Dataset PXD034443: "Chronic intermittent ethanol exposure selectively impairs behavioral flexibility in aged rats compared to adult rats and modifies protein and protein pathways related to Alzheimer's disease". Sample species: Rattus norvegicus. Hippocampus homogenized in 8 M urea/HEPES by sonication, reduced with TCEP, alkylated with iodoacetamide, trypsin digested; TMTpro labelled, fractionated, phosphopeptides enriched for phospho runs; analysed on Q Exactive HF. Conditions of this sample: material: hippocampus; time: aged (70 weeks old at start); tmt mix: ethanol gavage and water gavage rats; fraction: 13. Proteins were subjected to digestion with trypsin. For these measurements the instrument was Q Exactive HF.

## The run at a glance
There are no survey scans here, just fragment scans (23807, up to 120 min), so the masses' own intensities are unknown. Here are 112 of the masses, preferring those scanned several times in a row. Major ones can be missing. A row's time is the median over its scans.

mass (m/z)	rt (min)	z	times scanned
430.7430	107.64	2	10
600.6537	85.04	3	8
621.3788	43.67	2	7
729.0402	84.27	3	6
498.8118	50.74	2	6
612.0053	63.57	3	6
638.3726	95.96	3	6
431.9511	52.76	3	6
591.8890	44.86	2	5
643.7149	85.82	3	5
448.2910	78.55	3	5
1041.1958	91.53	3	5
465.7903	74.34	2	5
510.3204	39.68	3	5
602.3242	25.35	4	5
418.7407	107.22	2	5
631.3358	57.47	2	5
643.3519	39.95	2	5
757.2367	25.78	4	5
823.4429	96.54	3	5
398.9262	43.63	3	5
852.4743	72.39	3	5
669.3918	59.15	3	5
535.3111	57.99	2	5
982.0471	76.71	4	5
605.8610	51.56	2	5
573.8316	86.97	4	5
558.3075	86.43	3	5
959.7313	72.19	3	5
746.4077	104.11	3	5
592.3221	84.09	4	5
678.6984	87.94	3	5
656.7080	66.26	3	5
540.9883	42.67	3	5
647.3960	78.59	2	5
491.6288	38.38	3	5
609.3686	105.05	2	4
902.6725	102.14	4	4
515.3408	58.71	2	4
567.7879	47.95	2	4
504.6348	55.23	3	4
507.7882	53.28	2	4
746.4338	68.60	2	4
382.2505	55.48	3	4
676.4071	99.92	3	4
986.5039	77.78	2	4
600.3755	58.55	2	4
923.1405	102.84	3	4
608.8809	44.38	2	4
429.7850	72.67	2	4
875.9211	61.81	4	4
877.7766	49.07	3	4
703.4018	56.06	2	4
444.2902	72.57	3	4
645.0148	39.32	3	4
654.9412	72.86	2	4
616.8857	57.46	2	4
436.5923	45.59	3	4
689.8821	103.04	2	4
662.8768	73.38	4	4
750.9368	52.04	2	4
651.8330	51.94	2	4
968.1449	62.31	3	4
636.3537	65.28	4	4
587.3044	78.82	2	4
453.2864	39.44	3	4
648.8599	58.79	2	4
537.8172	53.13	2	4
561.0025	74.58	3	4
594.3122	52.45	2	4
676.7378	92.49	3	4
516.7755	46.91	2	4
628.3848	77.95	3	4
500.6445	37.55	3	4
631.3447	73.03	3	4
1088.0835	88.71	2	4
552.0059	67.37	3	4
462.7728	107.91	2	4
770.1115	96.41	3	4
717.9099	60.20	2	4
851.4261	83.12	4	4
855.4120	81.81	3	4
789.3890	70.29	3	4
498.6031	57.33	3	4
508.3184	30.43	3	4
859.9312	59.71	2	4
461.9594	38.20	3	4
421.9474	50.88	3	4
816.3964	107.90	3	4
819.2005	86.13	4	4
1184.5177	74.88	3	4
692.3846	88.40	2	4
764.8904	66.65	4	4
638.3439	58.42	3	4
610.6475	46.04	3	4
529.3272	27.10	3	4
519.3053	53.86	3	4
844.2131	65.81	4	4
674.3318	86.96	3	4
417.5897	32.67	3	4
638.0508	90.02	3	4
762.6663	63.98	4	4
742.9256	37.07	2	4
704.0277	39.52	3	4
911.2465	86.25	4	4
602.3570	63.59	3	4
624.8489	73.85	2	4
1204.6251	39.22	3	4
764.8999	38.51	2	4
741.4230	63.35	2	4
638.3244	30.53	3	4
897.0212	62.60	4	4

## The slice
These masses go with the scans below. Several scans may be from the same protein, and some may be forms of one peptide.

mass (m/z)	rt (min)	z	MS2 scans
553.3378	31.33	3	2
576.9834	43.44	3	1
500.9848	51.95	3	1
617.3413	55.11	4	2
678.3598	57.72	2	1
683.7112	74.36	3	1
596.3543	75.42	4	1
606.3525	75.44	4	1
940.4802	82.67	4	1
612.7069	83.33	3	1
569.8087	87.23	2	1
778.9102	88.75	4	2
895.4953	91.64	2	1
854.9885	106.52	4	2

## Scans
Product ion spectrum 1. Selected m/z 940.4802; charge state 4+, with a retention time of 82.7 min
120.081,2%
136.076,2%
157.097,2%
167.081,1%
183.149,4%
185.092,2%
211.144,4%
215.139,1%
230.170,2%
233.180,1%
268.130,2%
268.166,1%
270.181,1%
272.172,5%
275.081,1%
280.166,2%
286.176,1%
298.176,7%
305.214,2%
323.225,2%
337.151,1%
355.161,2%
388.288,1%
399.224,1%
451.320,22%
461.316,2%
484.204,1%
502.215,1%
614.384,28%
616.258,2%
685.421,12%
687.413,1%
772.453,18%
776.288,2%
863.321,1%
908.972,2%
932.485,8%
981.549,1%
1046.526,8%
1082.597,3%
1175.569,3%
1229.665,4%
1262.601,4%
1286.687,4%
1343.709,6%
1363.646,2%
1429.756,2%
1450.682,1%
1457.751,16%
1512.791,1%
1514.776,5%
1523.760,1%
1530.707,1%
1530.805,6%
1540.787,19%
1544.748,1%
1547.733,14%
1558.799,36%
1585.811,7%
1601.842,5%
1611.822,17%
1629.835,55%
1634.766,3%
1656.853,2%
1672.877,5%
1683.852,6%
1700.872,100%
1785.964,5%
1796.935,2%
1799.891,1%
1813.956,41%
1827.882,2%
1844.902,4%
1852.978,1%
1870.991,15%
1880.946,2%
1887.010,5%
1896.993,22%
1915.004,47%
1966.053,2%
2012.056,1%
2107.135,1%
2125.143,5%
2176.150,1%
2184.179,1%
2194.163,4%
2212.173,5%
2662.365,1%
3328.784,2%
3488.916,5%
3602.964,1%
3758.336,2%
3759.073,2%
Possible identities:
1) [TMTpro]-RPEFFTFGGNTAALTPLSPSTSENC[Carbamidomethyl]SAYK[TMTpro], 99%
Source protein: Trafficking protein particle complex subunit 8 (Trappc8, A0A8I6AGT6)
Peak assignments:
120.081  immonium F
136.076  immonium Y
157.097  int SP-CO
167.081  int SP-H2O
183.149  int PL-CO
185.092  int SP
211.144  int PL
215.139  int LT
268.166  int ALT-H2O
275.081  int NC[Carbamidomethyl]
280.166  int PLS-H2O
286.176  int ALT
298.176  int PLS
305.214  intact tag
399.224  int TPLS
451.320  y1
461.316  b1
502.215  int PSTSE
614.384  y2
616.258  int PSTSEN
685.421  y3
687.413  b3
772.453  y4
932.485  y5
981.549  b5
1046.526  y6
1082.597  b6
1175.569  y7
1229.665  b7
1262.601  y8
1286.687  b8
1343.709  b9
1363.646  y9
1429.756  a10
1450.682  y10
1457.751  b10
1530.707  y11-NH3
1530.805  a11
1540.787  b11-H2O
1547.733  y11
1558.799  b11
1601.842  a12
1611.822  b12-H2O
1629.835  b12
1634.766  y12
1672.877  a13
1683.852  b13-NH3
1700.872  b13
1785.964  a14
1796.935  b14-NH3
1813.956  b14
1827.882  y14-NH3
1844.902  y14
1887.010  a15
1896.993  b15-H2O
1915.004  b15
2012.056  b16
2107.135  b17-H2O
2125.143  b17
2184.179  a18
2194.163  b18-H2O
2212.173  b18

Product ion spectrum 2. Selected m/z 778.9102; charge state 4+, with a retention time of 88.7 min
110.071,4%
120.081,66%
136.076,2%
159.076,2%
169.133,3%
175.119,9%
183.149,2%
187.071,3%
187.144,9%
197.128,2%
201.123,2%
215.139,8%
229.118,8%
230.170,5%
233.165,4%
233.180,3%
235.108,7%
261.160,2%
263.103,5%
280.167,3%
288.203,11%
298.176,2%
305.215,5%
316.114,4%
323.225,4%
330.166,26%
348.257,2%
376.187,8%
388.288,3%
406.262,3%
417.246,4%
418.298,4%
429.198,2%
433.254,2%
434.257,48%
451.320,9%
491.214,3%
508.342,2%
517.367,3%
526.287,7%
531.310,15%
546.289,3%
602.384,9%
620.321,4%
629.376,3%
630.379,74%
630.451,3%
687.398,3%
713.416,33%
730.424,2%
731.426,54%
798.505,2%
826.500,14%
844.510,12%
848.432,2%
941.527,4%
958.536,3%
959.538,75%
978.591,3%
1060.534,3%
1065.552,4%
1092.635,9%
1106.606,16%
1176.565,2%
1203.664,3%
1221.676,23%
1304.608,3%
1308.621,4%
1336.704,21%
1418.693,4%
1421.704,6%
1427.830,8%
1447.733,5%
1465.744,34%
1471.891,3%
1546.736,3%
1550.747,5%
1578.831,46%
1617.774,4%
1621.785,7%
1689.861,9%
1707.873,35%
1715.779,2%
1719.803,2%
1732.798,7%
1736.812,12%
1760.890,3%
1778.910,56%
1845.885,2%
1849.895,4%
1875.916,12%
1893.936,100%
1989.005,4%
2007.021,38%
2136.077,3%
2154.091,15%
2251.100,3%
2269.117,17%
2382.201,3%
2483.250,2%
Possible identities:
1) [TMTpro]-EPVTLDFLDAELEDENK[TMTpro]EEIR, 99%
Source protein: Voltage-dependent calcium channel subunit alpha-2/delta-2 (Cacna2d2, Q8CFG6)
Peak assignments:
120.081  immonium F
159.076  int DA-CO
169.133  int PV-CO
175.119  y1
187.071  int DA
187.144  int TL-CO
197.128  int PV
201.123  int VT
215.139  int TL
229.118  int LD
233.165  int FL-CO
235.108  int DF-CO
261.160  int FL
263.103  int DF
280.167  int PVT-H2O
288.203  y2
298.176  int PVT
305.215  intact tag
316.114  int DAE
330.166  int TLD
376.187  int LDF
406.262  a1
417.246  y3
429.198  int LDAE
434.257  b1
491.214  int DFLD
526.287  int PVTLD
531.310  b2
546.289  y4
602.384  a3
630.379  b3
713.416  b4-H2O
731.426  b4
826.500  b5-H2O
844.510  b5
941.527  b6-H2O
959.538  b6
978.591  y5
1092.635  y6
1106.606  b7
1203.664  y7-H2O
1221.676  y7
1336.704  y8
1447.733  y9-H2O
1465.744  y9
1578.831  y10
1689.861  y11-H2O
1707.873  y11
1760.890  y12-H2O
1778.910  y12
1875.916  y13-H2O
1893.936  y13
1989.005  y14-H2O
2007.021  y14
2136.077  y15-H2O
2154.091  y15
2251.100  y16-H2O
2269.117  y16
2382.201  y17
2483.250  y18

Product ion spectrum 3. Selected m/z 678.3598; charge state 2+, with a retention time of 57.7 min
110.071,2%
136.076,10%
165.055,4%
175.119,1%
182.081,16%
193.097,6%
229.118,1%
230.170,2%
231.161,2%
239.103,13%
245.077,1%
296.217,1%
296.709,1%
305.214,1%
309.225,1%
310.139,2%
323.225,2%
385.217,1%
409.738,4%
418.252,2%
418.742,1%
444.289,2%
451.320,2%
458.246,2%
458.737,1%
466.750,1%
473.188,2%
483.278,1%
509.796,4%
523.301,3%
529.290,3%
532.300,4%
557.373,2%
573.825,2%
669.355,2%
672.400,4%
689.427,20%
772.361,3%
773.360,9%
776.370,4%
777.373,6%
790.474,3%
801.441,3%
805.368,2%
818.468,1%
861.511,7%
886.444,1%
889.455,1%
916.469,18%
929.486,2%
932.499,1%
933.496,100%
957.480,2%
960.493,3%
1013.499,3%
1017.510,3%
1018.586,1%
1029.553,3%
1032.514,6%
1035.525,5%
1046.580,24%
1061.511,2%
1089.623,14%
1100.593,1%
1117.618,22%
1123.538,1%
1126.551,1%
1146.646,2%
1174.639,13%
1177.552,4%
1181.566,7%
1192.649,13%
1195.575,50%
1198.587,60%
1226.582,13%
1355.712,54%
Possible identities:
1) [TMTpro]-RLDEDLAGY, 99%
Source protein: 2',3'-cyclic-nucleotide 3'-phosphodiesterase (Cnp, P13233)
Peak assignments:
136.076  immonium Y
182.081  y1
229.118  int LD
239.103  y2
245.077  int DE
305.214  intact tag
310.139  y3
409.738  b4++
458.246  b5-H2O++
458.737  b5-NH3++
473.188  int LDED
557.373  b2-NH3
669.355  prec-H2O++
672.400  b3-NH3
689.427  b3
790.474  a4
801.441  b4-NH3
818.468  b4
916.469  b5-NH3
933.496  b5
1018.586  a6
1029.553  b6-NH3
1046.580  b6
1089.623  a7
1100.593  b7-NH3
1117.618  b7
1146.646  a8
1174.639  b8
1355.712  prec

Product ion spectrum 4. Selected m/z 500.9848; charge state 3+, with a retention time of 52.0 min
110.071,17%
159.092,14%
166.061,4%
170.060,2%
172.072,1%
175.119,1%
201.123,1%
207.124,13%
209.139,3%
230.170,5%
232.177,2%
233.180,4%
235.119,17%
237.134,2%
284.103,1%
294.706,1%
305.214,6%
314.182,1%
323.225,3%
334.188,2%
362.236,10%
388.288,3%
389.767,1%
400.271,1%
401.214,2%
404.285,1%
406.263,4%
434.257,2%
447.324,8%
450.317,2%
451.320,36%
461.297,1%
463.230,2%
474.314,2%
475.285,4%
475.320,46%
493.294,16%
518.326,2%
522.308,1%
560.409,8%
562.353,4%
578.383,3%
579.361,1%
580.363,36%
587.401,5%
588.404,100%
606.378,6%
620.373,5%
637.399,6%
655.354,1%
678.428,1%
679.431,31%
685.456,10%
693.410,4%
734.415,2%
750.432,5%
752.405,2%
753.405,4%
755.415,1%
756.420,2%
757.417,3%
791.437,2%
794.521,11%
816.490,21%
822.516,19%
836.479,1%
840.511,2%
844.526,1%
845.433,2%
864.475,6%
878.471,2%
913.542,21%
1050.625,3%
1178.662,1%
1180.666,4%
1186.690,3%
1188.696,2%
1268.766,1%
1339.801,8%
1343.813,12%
Possible identities:
1) [TMTpro]-GLLPHVEK[TMTpro], 99%
Source protein: Trafficking protein particle complex subunit 8 (Trappc8, A0A8I6AGT6)
Peak assignments:
110.071  immonium H
207.124  int PH-CO
209.139  int HV-CO
235.119  int PH
237.134  int HV
305.214  intact tag
334.188  int PHV
362.236  b1
447.324  a2
451.320  y1
461.297  b6++
463.230  int PHVE
475.320  b2
560.409  a3
562.353  y2-H2O
580.363  y2
588.404  b3
679.431  y3
685.456  b4
794.521  a5
816.490  y4
822.516  b5
913.542  y5
1050.625  b7

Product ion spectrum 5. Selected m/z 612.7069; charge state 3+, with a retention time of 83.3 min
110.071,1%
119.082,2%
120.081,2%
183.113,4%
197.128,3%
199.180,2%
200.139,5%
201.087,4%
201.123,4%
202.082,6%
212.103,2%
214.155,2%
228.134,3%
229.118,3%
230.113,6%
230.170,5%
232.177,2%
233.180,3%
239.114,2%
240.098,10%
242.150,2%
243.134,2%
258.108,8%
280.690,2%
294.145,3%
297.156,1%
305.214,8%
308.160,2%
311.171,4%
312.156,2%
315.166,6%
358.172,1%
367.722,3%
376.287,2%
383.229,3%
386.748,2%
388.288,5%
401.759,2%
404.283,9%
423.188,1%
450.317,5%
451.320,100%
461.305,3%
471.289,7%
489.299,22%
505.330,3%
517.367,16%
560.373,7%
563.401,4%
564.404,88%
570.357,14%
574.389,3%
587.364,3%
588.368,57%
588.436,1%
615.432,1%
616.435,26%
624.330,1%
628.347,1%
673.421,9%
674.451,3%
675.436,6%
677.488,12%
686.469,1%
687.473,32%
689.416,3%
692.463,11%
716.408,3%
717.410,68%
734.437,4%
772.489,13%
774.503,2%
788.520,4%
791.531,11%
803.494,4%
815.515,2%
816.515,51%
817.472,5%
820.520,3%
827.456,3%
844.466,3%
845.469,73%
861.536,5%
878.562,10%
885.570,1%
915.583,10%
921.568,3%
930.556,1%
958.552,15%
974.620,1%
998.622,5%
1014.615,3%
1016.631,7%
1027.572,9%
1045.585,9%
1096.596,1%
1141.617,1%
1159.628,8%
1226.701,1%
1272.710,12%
Possible identities:
1) [TMTpro]-PSVEQLSNLIK[TMTpro], 99%
Source protein: Trafficking protein particle complex subunit 8 (Trappc8, A0A8I6AGT6)
Peak assignments:
183.113  int LS-H2O
200.139  int NL-CO
201.123  int LS
202.082  int SN
214.155  int QL-CO
228.134  int NL
229.118  int VE
230.113  int EQ-CO
240.098  int EQ-H2O
242.150  int QL
258.108  int EQ
297.156  int LSN-H2O
305.214  intact tag
315.166  int LSN
451.320  y1
461.305  a2
471.289  b2-H2O
489.299  b2
560.373  a3
564.404  y2
570.357  b3-H2O
588.368  b3
677.488  y3
689.416  a4
717.410  b4
774.503  y4-NH3
791.531  y4
817.472  a5
827.456  b5-H2O
845.469  b5
861.536  y5-NH3
878.562  y5
930.556  a6
958.552  b6
974.620  y6-NH3
1027.572  b7-H2O
1045.585  b7
1141.617  b8-H2O
1159.628  b8
1272.710  b9

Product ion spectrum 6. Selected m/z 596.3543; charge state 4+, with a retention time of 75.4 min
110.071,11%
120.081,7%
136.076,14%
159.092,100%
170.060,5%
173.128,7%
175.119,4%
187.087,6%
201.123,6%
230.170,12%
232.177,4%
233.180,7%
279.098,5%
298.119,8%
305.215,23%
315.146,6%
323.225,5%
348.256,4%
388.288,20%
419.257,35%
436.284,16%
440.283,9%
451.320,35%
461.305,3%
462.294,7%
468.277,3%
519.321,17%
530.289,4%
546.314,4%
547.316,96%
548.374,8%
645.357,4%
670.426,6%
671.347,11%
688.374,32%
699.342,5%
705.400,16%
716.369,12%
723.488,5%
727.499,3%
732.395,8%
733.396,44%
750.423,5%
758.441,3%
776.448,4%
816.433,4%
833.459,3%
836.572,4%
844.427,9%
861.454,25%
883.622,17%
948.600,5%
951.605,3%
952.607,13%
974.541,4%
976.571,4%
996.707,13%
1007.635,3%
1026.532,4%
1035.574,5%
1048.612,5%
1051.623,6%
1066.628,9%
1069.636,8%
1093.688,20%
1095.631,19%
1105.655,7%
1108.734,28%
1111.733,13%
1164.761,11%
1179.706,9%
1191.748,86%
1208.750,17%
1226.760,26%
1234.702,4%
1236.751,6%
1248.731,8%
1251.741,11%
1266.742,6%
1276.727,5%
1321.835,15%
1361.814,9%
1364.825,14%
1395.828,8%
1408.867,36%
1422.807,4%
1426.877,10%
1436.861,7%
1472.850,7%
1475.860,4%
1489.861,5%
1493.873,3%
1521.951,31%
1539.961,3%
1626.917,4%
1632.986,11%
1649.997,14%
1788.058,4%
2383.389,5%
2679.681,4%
Possible identities:
1) [TMTpro]-NQWQLS[Dehydrated]LDDLK[TMTpro]K[TMTpro], 85%
Source protein: 2',3'-cyclic-nucleotide 3'-phosphodiesterase (Cnp, P13233)
Peak assignments:
159.092  immonium W
305.215  intact tag
315.146  int QW
419.257  b1
451.320  y1
519.321  a2
530.289  b2-NH3
547.316  b2
670.426  y6++
705.400  a3
716.369  b3-NH3
733.396  b3
776.448  int DDLK[TMTpro]
833.459  a4
844.427  b4-NH3
861.454  b4
883.622  y2
974.541  b5
996.707  y3
1026.532  b6-NH3
1111.733  y4
1208.750  y5-H2O
1226.760  y5
1321.835  y6-H2O
1408.867  y7
1521.951  y8
1632.986  y9-NH3
1649.997  y9

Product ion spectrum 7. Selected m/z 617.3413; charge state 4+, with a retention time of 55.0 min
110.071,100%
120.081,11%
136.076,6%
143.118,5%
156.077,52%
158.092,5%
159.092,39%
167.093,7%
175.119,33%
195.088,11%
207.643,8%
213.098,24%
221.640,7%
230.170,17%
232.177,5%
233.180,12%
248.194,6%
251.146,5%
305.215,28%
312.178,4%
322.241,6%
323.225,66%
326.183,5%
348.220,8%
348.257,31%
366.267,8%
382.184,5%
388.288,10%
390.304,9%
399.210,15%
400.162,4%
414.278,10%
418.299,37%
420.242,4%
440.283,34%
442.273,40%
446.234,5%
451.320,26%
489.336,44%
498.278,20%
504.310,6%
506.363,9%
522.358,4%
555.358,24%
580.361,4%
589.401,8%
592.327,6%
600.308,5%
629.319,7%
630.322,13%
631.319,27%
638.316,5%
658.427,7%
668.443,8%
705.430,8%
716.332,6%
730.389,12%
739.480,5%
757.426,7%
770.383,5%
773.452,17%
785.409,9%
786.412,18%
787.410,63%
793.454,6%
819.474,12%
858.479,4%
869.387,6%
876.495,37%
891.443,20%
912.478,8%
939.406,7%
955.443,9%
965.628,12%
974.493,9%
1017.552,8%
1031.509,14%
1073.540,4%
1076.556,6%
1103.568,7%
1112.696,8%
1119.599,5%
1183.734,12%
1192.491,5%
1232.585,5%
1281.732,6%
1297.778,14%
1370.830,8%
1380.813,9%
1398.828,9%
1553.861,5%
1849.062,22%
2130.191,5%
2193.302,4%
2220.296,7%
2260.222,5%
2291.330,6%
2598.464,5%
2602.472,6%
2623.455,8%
Possible identities:
1) [TMTpro]-IK[TMTpro]DFANTIPGHGGIM[Oxidation]DR, 98%
Source protein: Phosphatidate cytidylyltransferase 2 (Cds2, Q91XU8) (or a close relative)
Peak assignments:
110.071  immonium H
120.081  immonium F
158.092  y1-NH3
175.119  y1
305.215  intact tag
390.304  a1
418.299  b1
600.308  y6-CH4SO
891.443  y9-CH4SO
955.443  y9
965.628  b3
1112.696  b4
1183.734  b5
1297.778  b6
1370.830  a7
1380.813  b7-H2O
1398.828  b7
Another precursor seems to contribute: [TMTpro]-LAQSNGWGVMVSHR, charge 3, m/z 615.99; its peaks: y2 312.178, y3 399.210, b2 489.336, y4 498.278, y5 629.319, y7 785.409

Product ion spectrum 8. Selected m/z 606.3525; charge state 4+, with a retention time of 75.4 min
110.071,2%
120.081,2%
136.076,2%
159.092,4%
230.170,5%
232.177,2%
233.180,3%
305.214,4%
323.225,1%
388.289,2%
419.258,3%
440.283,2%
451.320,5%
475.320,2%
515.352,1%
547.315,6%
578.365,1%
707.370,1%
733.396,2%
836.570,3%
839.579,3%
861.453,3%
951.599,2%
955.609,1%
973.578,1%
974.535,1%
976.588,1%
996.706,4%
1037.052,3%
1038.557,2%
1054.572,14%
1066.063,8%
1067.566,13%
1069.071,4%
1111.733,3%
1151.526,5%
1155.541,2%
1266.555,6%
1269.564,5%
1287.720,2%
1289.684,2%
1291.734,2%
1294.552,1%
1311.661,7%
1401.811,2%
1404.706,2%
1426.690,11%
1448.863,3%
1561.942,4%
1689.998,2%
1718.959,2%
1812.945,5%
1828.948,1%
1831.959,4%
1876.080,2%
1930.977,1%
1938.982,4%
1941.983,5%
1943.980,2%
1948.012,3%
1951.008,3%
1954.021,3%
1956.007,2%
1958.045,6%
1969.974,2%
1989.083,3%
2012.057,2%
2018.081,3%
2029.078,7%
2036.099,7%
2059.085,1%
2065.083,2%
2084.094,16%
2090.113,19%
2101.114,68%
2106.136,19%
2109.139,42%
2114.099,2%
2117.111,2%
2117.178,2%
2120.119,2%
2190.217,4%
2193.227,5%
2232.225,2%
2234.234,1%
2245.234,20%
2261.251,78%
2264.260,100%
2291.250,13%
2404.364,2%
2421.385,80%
Possible identities:
1) [TMTpro]-NQWQLSLDDLK[TMTpro]K[TMTpro] + a sodium ion in place of a proton (+21.982 Da) (site open), 40%
Source protein: 2',3'-cyclic-nucleotide 3'-phosphodiesterase (Cnp, P13233), if the peptide is right
Peak assignments:
159.092  immonium W
305.214  intact tag
419.258  b1
451.320  y1
547.315  b2
733.396  b3
861.453  b4
974.535  b5
996.706  y3
1111.733  y4
1311.661  b8
1426.690  b9
1448.863  y7
1561.942  y8
1689.998  y9
1876.080  y10

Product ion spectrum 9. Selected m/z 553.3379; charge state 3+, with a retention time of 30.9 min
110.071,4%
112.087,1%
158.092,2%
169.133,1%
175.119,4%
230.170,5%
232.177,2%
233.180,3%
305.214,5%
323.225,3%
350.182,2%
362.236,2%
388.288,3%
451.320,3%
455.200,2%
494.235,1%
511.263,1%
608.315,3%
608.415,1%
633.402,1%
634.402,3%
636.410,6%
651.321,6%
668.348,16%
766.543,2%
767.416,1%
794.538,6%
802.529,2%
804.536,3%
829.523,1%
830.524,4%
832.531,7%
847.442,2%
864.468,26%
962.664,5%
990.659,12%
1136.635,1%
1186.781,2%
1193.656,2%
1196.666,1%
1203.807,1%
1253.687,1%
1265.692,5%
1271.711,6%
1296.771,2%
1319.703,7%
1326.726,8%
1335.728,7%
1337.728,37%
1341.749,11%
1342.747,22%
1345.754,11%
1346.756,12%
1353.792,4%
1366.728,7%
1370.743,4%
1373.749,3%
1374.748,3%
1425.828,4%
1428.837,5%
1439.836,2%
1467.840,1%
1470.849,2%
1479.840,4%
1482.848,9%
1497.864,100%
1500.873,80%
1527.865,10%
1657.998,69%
Possible identities:
1) [TMTpro]-GK[TMTpro]PVPVH[Oxidation]GSR, 35%
Source protein: 2',3'-cyclic-nucleotide 3'-phosphodiesterase (Cnp, P13233), if the peptide is right
Peak assignments:
110.071  immonium H
112.087  immonium R-NH3
158.092  y1-NH3
175.119  y1
305.214  intact tag
362.236  b1
455.200  y4-NH3
651.321  y6-NH3
668.348  y6
766.543  a2
767.416  y7
794.538  b2
847.442  y8-NH3
864.468  y8
962.664  a4
990.659  b4
1186.781  b6
1296.771  y9
1657.998  prec

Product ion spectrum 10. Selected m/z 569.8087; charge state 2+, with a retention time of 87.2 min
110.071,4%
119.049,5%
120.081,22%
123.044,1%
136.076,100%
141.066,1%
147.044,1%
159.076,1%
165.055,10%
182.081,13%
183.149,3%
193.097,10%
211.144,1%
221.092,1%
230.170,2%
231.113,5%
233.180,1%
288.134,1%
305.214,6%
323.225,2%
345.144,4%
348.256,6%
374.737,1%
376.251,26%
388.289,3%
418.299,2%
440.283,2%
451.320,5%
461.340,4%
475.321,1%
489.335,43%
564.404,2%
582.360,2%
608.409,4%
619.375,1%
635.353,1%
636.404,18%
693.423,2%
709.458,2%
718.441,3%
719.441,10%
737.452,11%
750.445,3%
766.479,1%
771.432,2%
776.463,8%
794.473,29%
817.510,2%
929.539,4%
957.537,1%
Possible identities:
1) [TMTpro]-AIFTGYY, 99%
Source protein: 2',3'-cyclic-nucleotide 3'-phosphodiesterase (Cnp, P13233)
Peak assignments:
120.081  immonium F
136.076  immonium Y
141.066  int TG-H2O
159.076  int TG
182.081  y1
193.097  int GY-CO
221.092  int GY
305.214  intact tag
345.144  y2
348.256  a1
376.251  b1
461.340  a2
489.335  b2
608.409  a3
636.404  b3
709.458  a4
719.441  b4-H2O
737.452  b4
766.479  a5
776.463  b5-H2O
794.473  b5
929.539  a6
957.537  b6

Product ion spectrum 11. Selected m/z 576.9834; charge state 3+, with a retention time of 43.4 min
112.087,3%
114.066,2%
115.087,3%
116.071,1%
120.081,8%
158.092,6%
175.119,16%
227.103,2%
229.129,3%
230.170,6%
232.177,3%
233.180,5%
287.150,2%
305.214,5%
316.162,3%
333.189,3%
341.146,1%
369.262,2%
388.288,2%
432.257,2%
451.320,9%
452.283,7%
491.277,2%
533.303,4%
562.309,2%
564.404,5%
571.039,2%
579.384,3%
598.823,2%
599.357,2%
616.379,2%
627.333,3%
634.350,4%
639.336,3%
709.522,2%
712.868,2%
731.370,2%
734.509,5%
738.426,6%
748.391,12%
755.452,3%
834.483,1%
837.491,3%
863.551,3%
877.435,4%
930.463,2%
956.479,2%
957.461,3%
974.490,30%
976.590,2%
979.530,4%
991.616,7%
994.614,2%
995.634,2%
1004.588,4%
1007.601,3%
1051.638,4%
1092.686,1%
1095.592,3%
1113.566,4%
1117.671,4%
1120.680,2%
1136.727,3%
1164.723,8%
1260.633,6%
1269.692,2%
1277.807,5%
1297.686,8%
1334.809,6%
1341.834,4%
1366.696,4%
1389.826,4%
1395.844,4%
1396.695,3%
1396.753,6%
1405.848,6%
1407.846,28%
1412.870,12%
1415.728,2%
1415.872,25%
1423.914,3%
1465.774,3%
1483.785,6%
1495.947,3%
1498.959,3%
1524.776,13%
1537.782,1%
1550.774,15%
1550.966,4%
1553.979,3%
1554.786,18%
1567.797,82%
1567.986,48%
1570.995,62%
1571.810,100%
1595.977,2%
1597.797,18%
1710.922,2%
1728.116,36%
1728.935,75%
Possible identities:
1) [TMTpro]-FFRPENTTVSAR, 99%
Source protein: Trafficking protein particle complex subunit 8 (Trappc8, A0A8I6AGT6)
Peak assignments:
112.087  immonium R-NH3
120.081  immonium F
158.092  y1-NH3
175.119  y1
229.129  y2-NH3
305.214  intact tag
316.162  y3-NH3
333.189  y3
432.257  y4
452.283  b1
491.277  b5++
533.303  y5
598.823  b7++
599.357  b2
634.350  y6
639.336  y11++
731.370  y7-NH3
738.426  b3-NH3
748.391  y7
755.452  b3
877.435  y8
956.479  y9-H2O
957.461  y9-NH3
974.490  y9
1095.592  b6
1113.566  y10-NH3
1260.633  y11-NH3
1269.692  a8
1297.686  b8
1396.753  b9
1465.774  b10-H2O
1483.785  b10
1537.782  b11-NH3
1728.935  prec

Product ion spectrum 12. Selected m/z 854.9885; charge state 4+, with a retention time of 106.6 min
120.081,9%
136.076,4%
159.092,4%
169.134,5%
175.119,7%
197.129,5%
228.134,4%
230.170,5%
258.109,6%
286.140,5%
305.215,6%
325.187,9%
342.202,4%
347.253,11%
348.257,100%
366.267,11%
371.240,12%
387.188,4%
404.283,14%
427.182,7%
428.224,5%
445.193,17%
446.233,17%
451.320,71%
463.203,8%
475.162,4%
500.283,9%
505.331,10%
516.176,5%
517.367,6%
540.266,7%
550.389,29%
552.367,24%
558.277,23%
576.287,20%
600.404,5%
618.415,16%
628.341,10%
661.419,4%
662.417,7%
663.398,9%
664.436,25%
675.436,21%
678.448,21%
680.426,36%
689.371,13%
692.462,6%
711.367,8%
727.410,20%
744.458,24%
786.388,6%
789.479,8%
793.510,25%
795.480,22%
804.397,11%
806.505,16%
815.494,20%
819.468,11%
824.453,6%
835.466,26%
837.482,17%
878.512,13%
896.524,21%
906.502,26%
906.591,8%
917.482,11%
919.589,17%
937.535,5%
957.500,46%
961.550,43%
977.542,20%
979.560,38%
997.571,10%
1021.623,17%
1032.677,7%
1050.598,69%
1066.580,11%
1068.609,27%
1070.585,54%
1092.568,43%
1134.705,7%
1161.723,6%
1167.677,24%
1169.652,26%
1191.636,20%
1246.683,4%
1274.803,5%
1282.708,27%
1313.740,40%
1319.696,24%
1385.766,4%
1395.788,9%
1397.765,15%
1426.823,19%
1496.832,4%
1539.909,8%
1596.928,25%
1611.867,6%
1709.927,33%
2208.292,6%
Possible identities:
1) [TMTpro]-VTLGC[Carbamidomethyl]AADVQPVQTGLDLLEILQQVK[TMTpro], 99%
Source protein: 2',3'-cyclic-nucleotide 3'-phosphodiesterase (Cnp, P13233)
Peak assignments:
258.109  int AAD
286.140  int ADV
305.215  intact tag
325.187  int VQP
342.202  int LDL
387.188  int TGLD
404.283  b1
451.320  y1
505.331  b2
550.389  y2
600.404  b3-H2O
618.415  b3
661.419  y3-NH3
675.436  b4
678.448  y3
789.479  y4-NH3
806.505  y4
835.466  b5
878.512  a6
906.502  b6
919.589  y5
977.542  b7
1032.677  y6
1092.568  b8
1161.723  y7
1191.636  b9
1274.803  y8
1319.696  b10
2208.292  y17-H2O

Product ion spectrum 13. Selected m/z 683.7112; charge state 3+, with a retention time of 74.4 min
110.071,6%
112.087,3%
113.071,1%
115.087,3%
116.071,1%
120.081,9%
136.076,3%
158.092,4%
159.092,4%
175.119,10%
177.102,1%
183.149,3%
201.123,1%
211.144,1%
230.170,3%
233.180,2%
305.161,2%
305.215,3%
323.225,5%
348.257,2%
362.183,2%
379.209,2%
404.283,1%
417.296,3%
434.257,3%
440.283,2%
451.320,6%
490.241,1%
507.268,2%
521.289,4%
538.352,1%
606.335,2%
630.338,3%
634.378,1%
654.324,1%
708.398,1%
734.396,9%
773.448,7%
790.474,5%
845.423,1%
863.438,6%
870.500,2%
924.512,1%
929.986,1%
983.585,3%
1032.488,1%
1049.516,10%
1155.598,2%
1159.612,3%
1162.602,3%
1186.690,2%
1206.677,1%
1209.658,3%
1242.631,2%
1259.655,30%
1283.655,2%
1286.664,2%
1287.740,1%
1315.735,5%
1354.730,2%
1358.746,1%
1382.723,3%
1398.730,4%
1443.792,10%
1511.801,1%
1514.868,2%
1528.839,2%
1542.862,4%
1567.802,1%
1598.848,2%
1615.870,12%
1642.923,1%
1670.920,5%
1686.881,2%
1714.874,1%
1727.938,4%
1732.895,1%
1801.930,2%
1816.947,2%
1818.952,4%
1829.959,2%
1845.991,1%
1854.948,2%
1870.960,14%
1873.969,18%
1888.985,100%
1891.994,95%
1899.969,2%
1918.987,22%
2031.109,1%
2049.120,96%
Possible identities:
1) [TMTpro]-ESLRPLWEQVQGFR, 99%
Source protein: Lysosomal thioesterase PPT2 (Ppt2, O70489)
Peak assignments:
112.087  immonium R-NH3
120.081  immonium F
158.092  y1-NH3
159.092  immonium W
175.119  y1
305.161  y2-NH3
305.215  intact tag
362.183  y3-NH3
379.209  y3
434.257  b1
490.241  y4-NH3
507.268  y4
521.289  b2
606.335  y5
634.378  b3
654.324  int PLWEQ
734.396  y6
773.448  b4-NH3
790.474  b4
845.423  y7-H2O
863.438  y7
870.500  b5-NH3
983.585  b6-NH3
1032.488  y8-NH3
1049.516  y8
1162.602  y9
1186.690  b7
1242.631  y10-NH3
1259.655  y10
1287.740  a8
1315.735  b8
1398.730  y11-NH3
1443.792  b9
1511.801  y12-NH3
1514.868  a10
1528.839  y12
1542.862  b10
1598.848  y13-NH3
1615.870  y13
1642.923  a11
1670.920  b11
1727.938  b12
2049.120  prec

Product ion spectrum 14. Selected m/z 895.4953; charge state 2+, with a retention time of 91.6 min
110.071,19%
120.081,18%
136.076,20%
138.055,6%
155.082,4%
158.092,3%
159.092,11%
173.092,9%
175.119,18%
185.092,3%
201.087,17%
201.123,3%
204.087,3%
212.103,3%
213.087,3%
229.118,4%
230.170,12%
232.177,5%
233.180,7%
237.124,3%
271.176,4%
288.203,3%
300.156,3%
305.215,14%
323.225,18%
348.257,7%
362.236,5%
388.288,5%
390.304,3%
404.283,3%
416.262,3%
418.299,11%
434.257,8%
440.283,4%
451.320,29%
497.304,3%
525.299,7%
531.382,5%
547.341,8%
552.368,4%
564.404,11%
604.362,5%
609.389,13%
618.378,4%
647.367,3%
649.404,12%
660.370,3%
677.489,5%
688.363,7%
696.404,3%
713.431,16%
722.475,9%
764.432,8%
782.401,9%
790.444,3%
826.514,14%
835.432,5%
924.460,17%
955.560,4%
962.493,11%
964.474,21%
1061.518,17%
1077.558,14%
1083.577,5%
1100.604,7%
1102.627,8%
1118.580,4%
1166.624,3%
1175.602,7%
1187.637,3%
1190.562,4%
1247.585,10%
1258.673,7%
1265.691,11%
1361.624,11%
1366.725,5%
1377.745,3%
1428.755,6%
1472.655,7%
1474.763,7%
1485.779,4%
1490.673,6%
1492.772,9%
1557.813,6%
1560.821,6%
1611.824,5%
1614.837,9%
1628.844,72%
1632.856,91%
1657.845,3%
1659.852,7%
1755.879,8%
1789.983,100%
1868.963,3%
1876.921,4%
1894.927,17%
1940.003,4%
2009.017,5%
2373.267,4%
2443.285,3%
Possible identities:
1) [TMTpro]-GYYFEIPSIGAIR, 99%
Source protein: Voltage-dependent calcium channel subunit alpha-2/delta-2 (Cacna2d2, Q8CFG6)
Peak assignments:
120.081  immonium F
136.076  immonium Y
158.092  y1-NH3
175.119  y1
271.176  y2-NH3
288.203  y2
305.215  intact tag
362.236  b1
416.262  y4
497.304  a2
525.299  b2
660.370  a3
688.363  b3
696.404  y7-NH3
713.431  y7
826.514  y8
835.432  b4
955.560  y9
964.474  b5
1077.558  b6
1102.627  y10
1265.691  y11
1428.755  y12
1789.983  prec

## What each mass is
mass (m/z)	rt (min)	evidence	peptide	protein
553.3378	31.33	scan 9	[TMTpro]-GK[TMTpro]PVPVH[Oxidation]GSR (only a guess)	Cnp, if the peptide is right
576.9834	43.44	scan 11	[TMTpro]-FFRPENTTVSAR	Trappc8
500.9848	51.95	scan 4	[TMTpro]-GLLPHVEK[TMTpro]	Trappc8
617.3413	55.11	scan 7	[TMTpro]-IK[TMTpro]DFANTIPGHGGIM[Oxidation]DR	Cds2 (or a close relative)
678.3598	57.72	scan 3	[TMTpro]-RLDEDLAGY	Cnp
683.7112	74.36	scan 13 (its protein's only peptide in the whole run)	[TMTpro]-ESLRPLWEQVQGFR	Ppt2 (rests on one peptide)
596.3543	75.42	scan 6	[TMTpro]-NQWQLS[Dehydrated]LDDLK[TMTpro]K[TMTpro]	Cnp
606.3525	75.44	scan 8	[TMTpro]-NQWQLSLDDLK[TMTpro]K[TMTpro] with a sodium ion in place of a proton (+21.982 Da) (unlocalised) (only a guess)	Cnp, if the peptide is right
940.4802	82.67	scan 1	[TMTpro]-RPEFFTFGGNTAALTPLSPSTSENC[Carbamidomethyl]SAYK[TMTpro]	Trappc8
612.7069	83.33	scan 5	[TMTpro]-PSVEQLSNLIK[TMTpro]	Trappc8
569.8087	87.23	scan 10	[TMTpro]-AIFTGYY	Cnp
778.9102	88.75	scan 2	[TMTpro]-EPVTLDFLDAELEDENK[TMTpro]EEIR	Cacna2d2
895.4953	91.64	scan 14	[TMTpro]-GYYFEIPSIGAIR	Cacna2d2
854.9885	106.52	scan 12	[TMTpro]-VTLGC[Carbamidomethyl]AADVQPVQTGLDLLEILQQVK[TMTpro]	Cnp

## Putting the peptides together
- Scans 1, 4, 5 and 11: 4 peptides of Trafficking protein particle complex subunit 8 (Trappc8, A0A8I6AGT6). These scans cover residues 360-367, 953-981 and 1288-1310 of its 1434 residues.
- Scans 2 and 14: 2 peptides of Voltage-dependent calcium channel subunit alpha-2/delta-2 (Cacna2d2, Q8CFG6). These scans cover residues 450-462 and 576-596 of its 1157 residues.
- Scans 3, 6, 10 and 12: 4 peptides of 2',3'-cyclic-nucleotide 3'-phosphodiesterase (Cnp, P13233). These scans cover residues 102-110, 164-175, 330-355 and 391-397 of its 420 residues. Scans 8 and 9 may belong here too.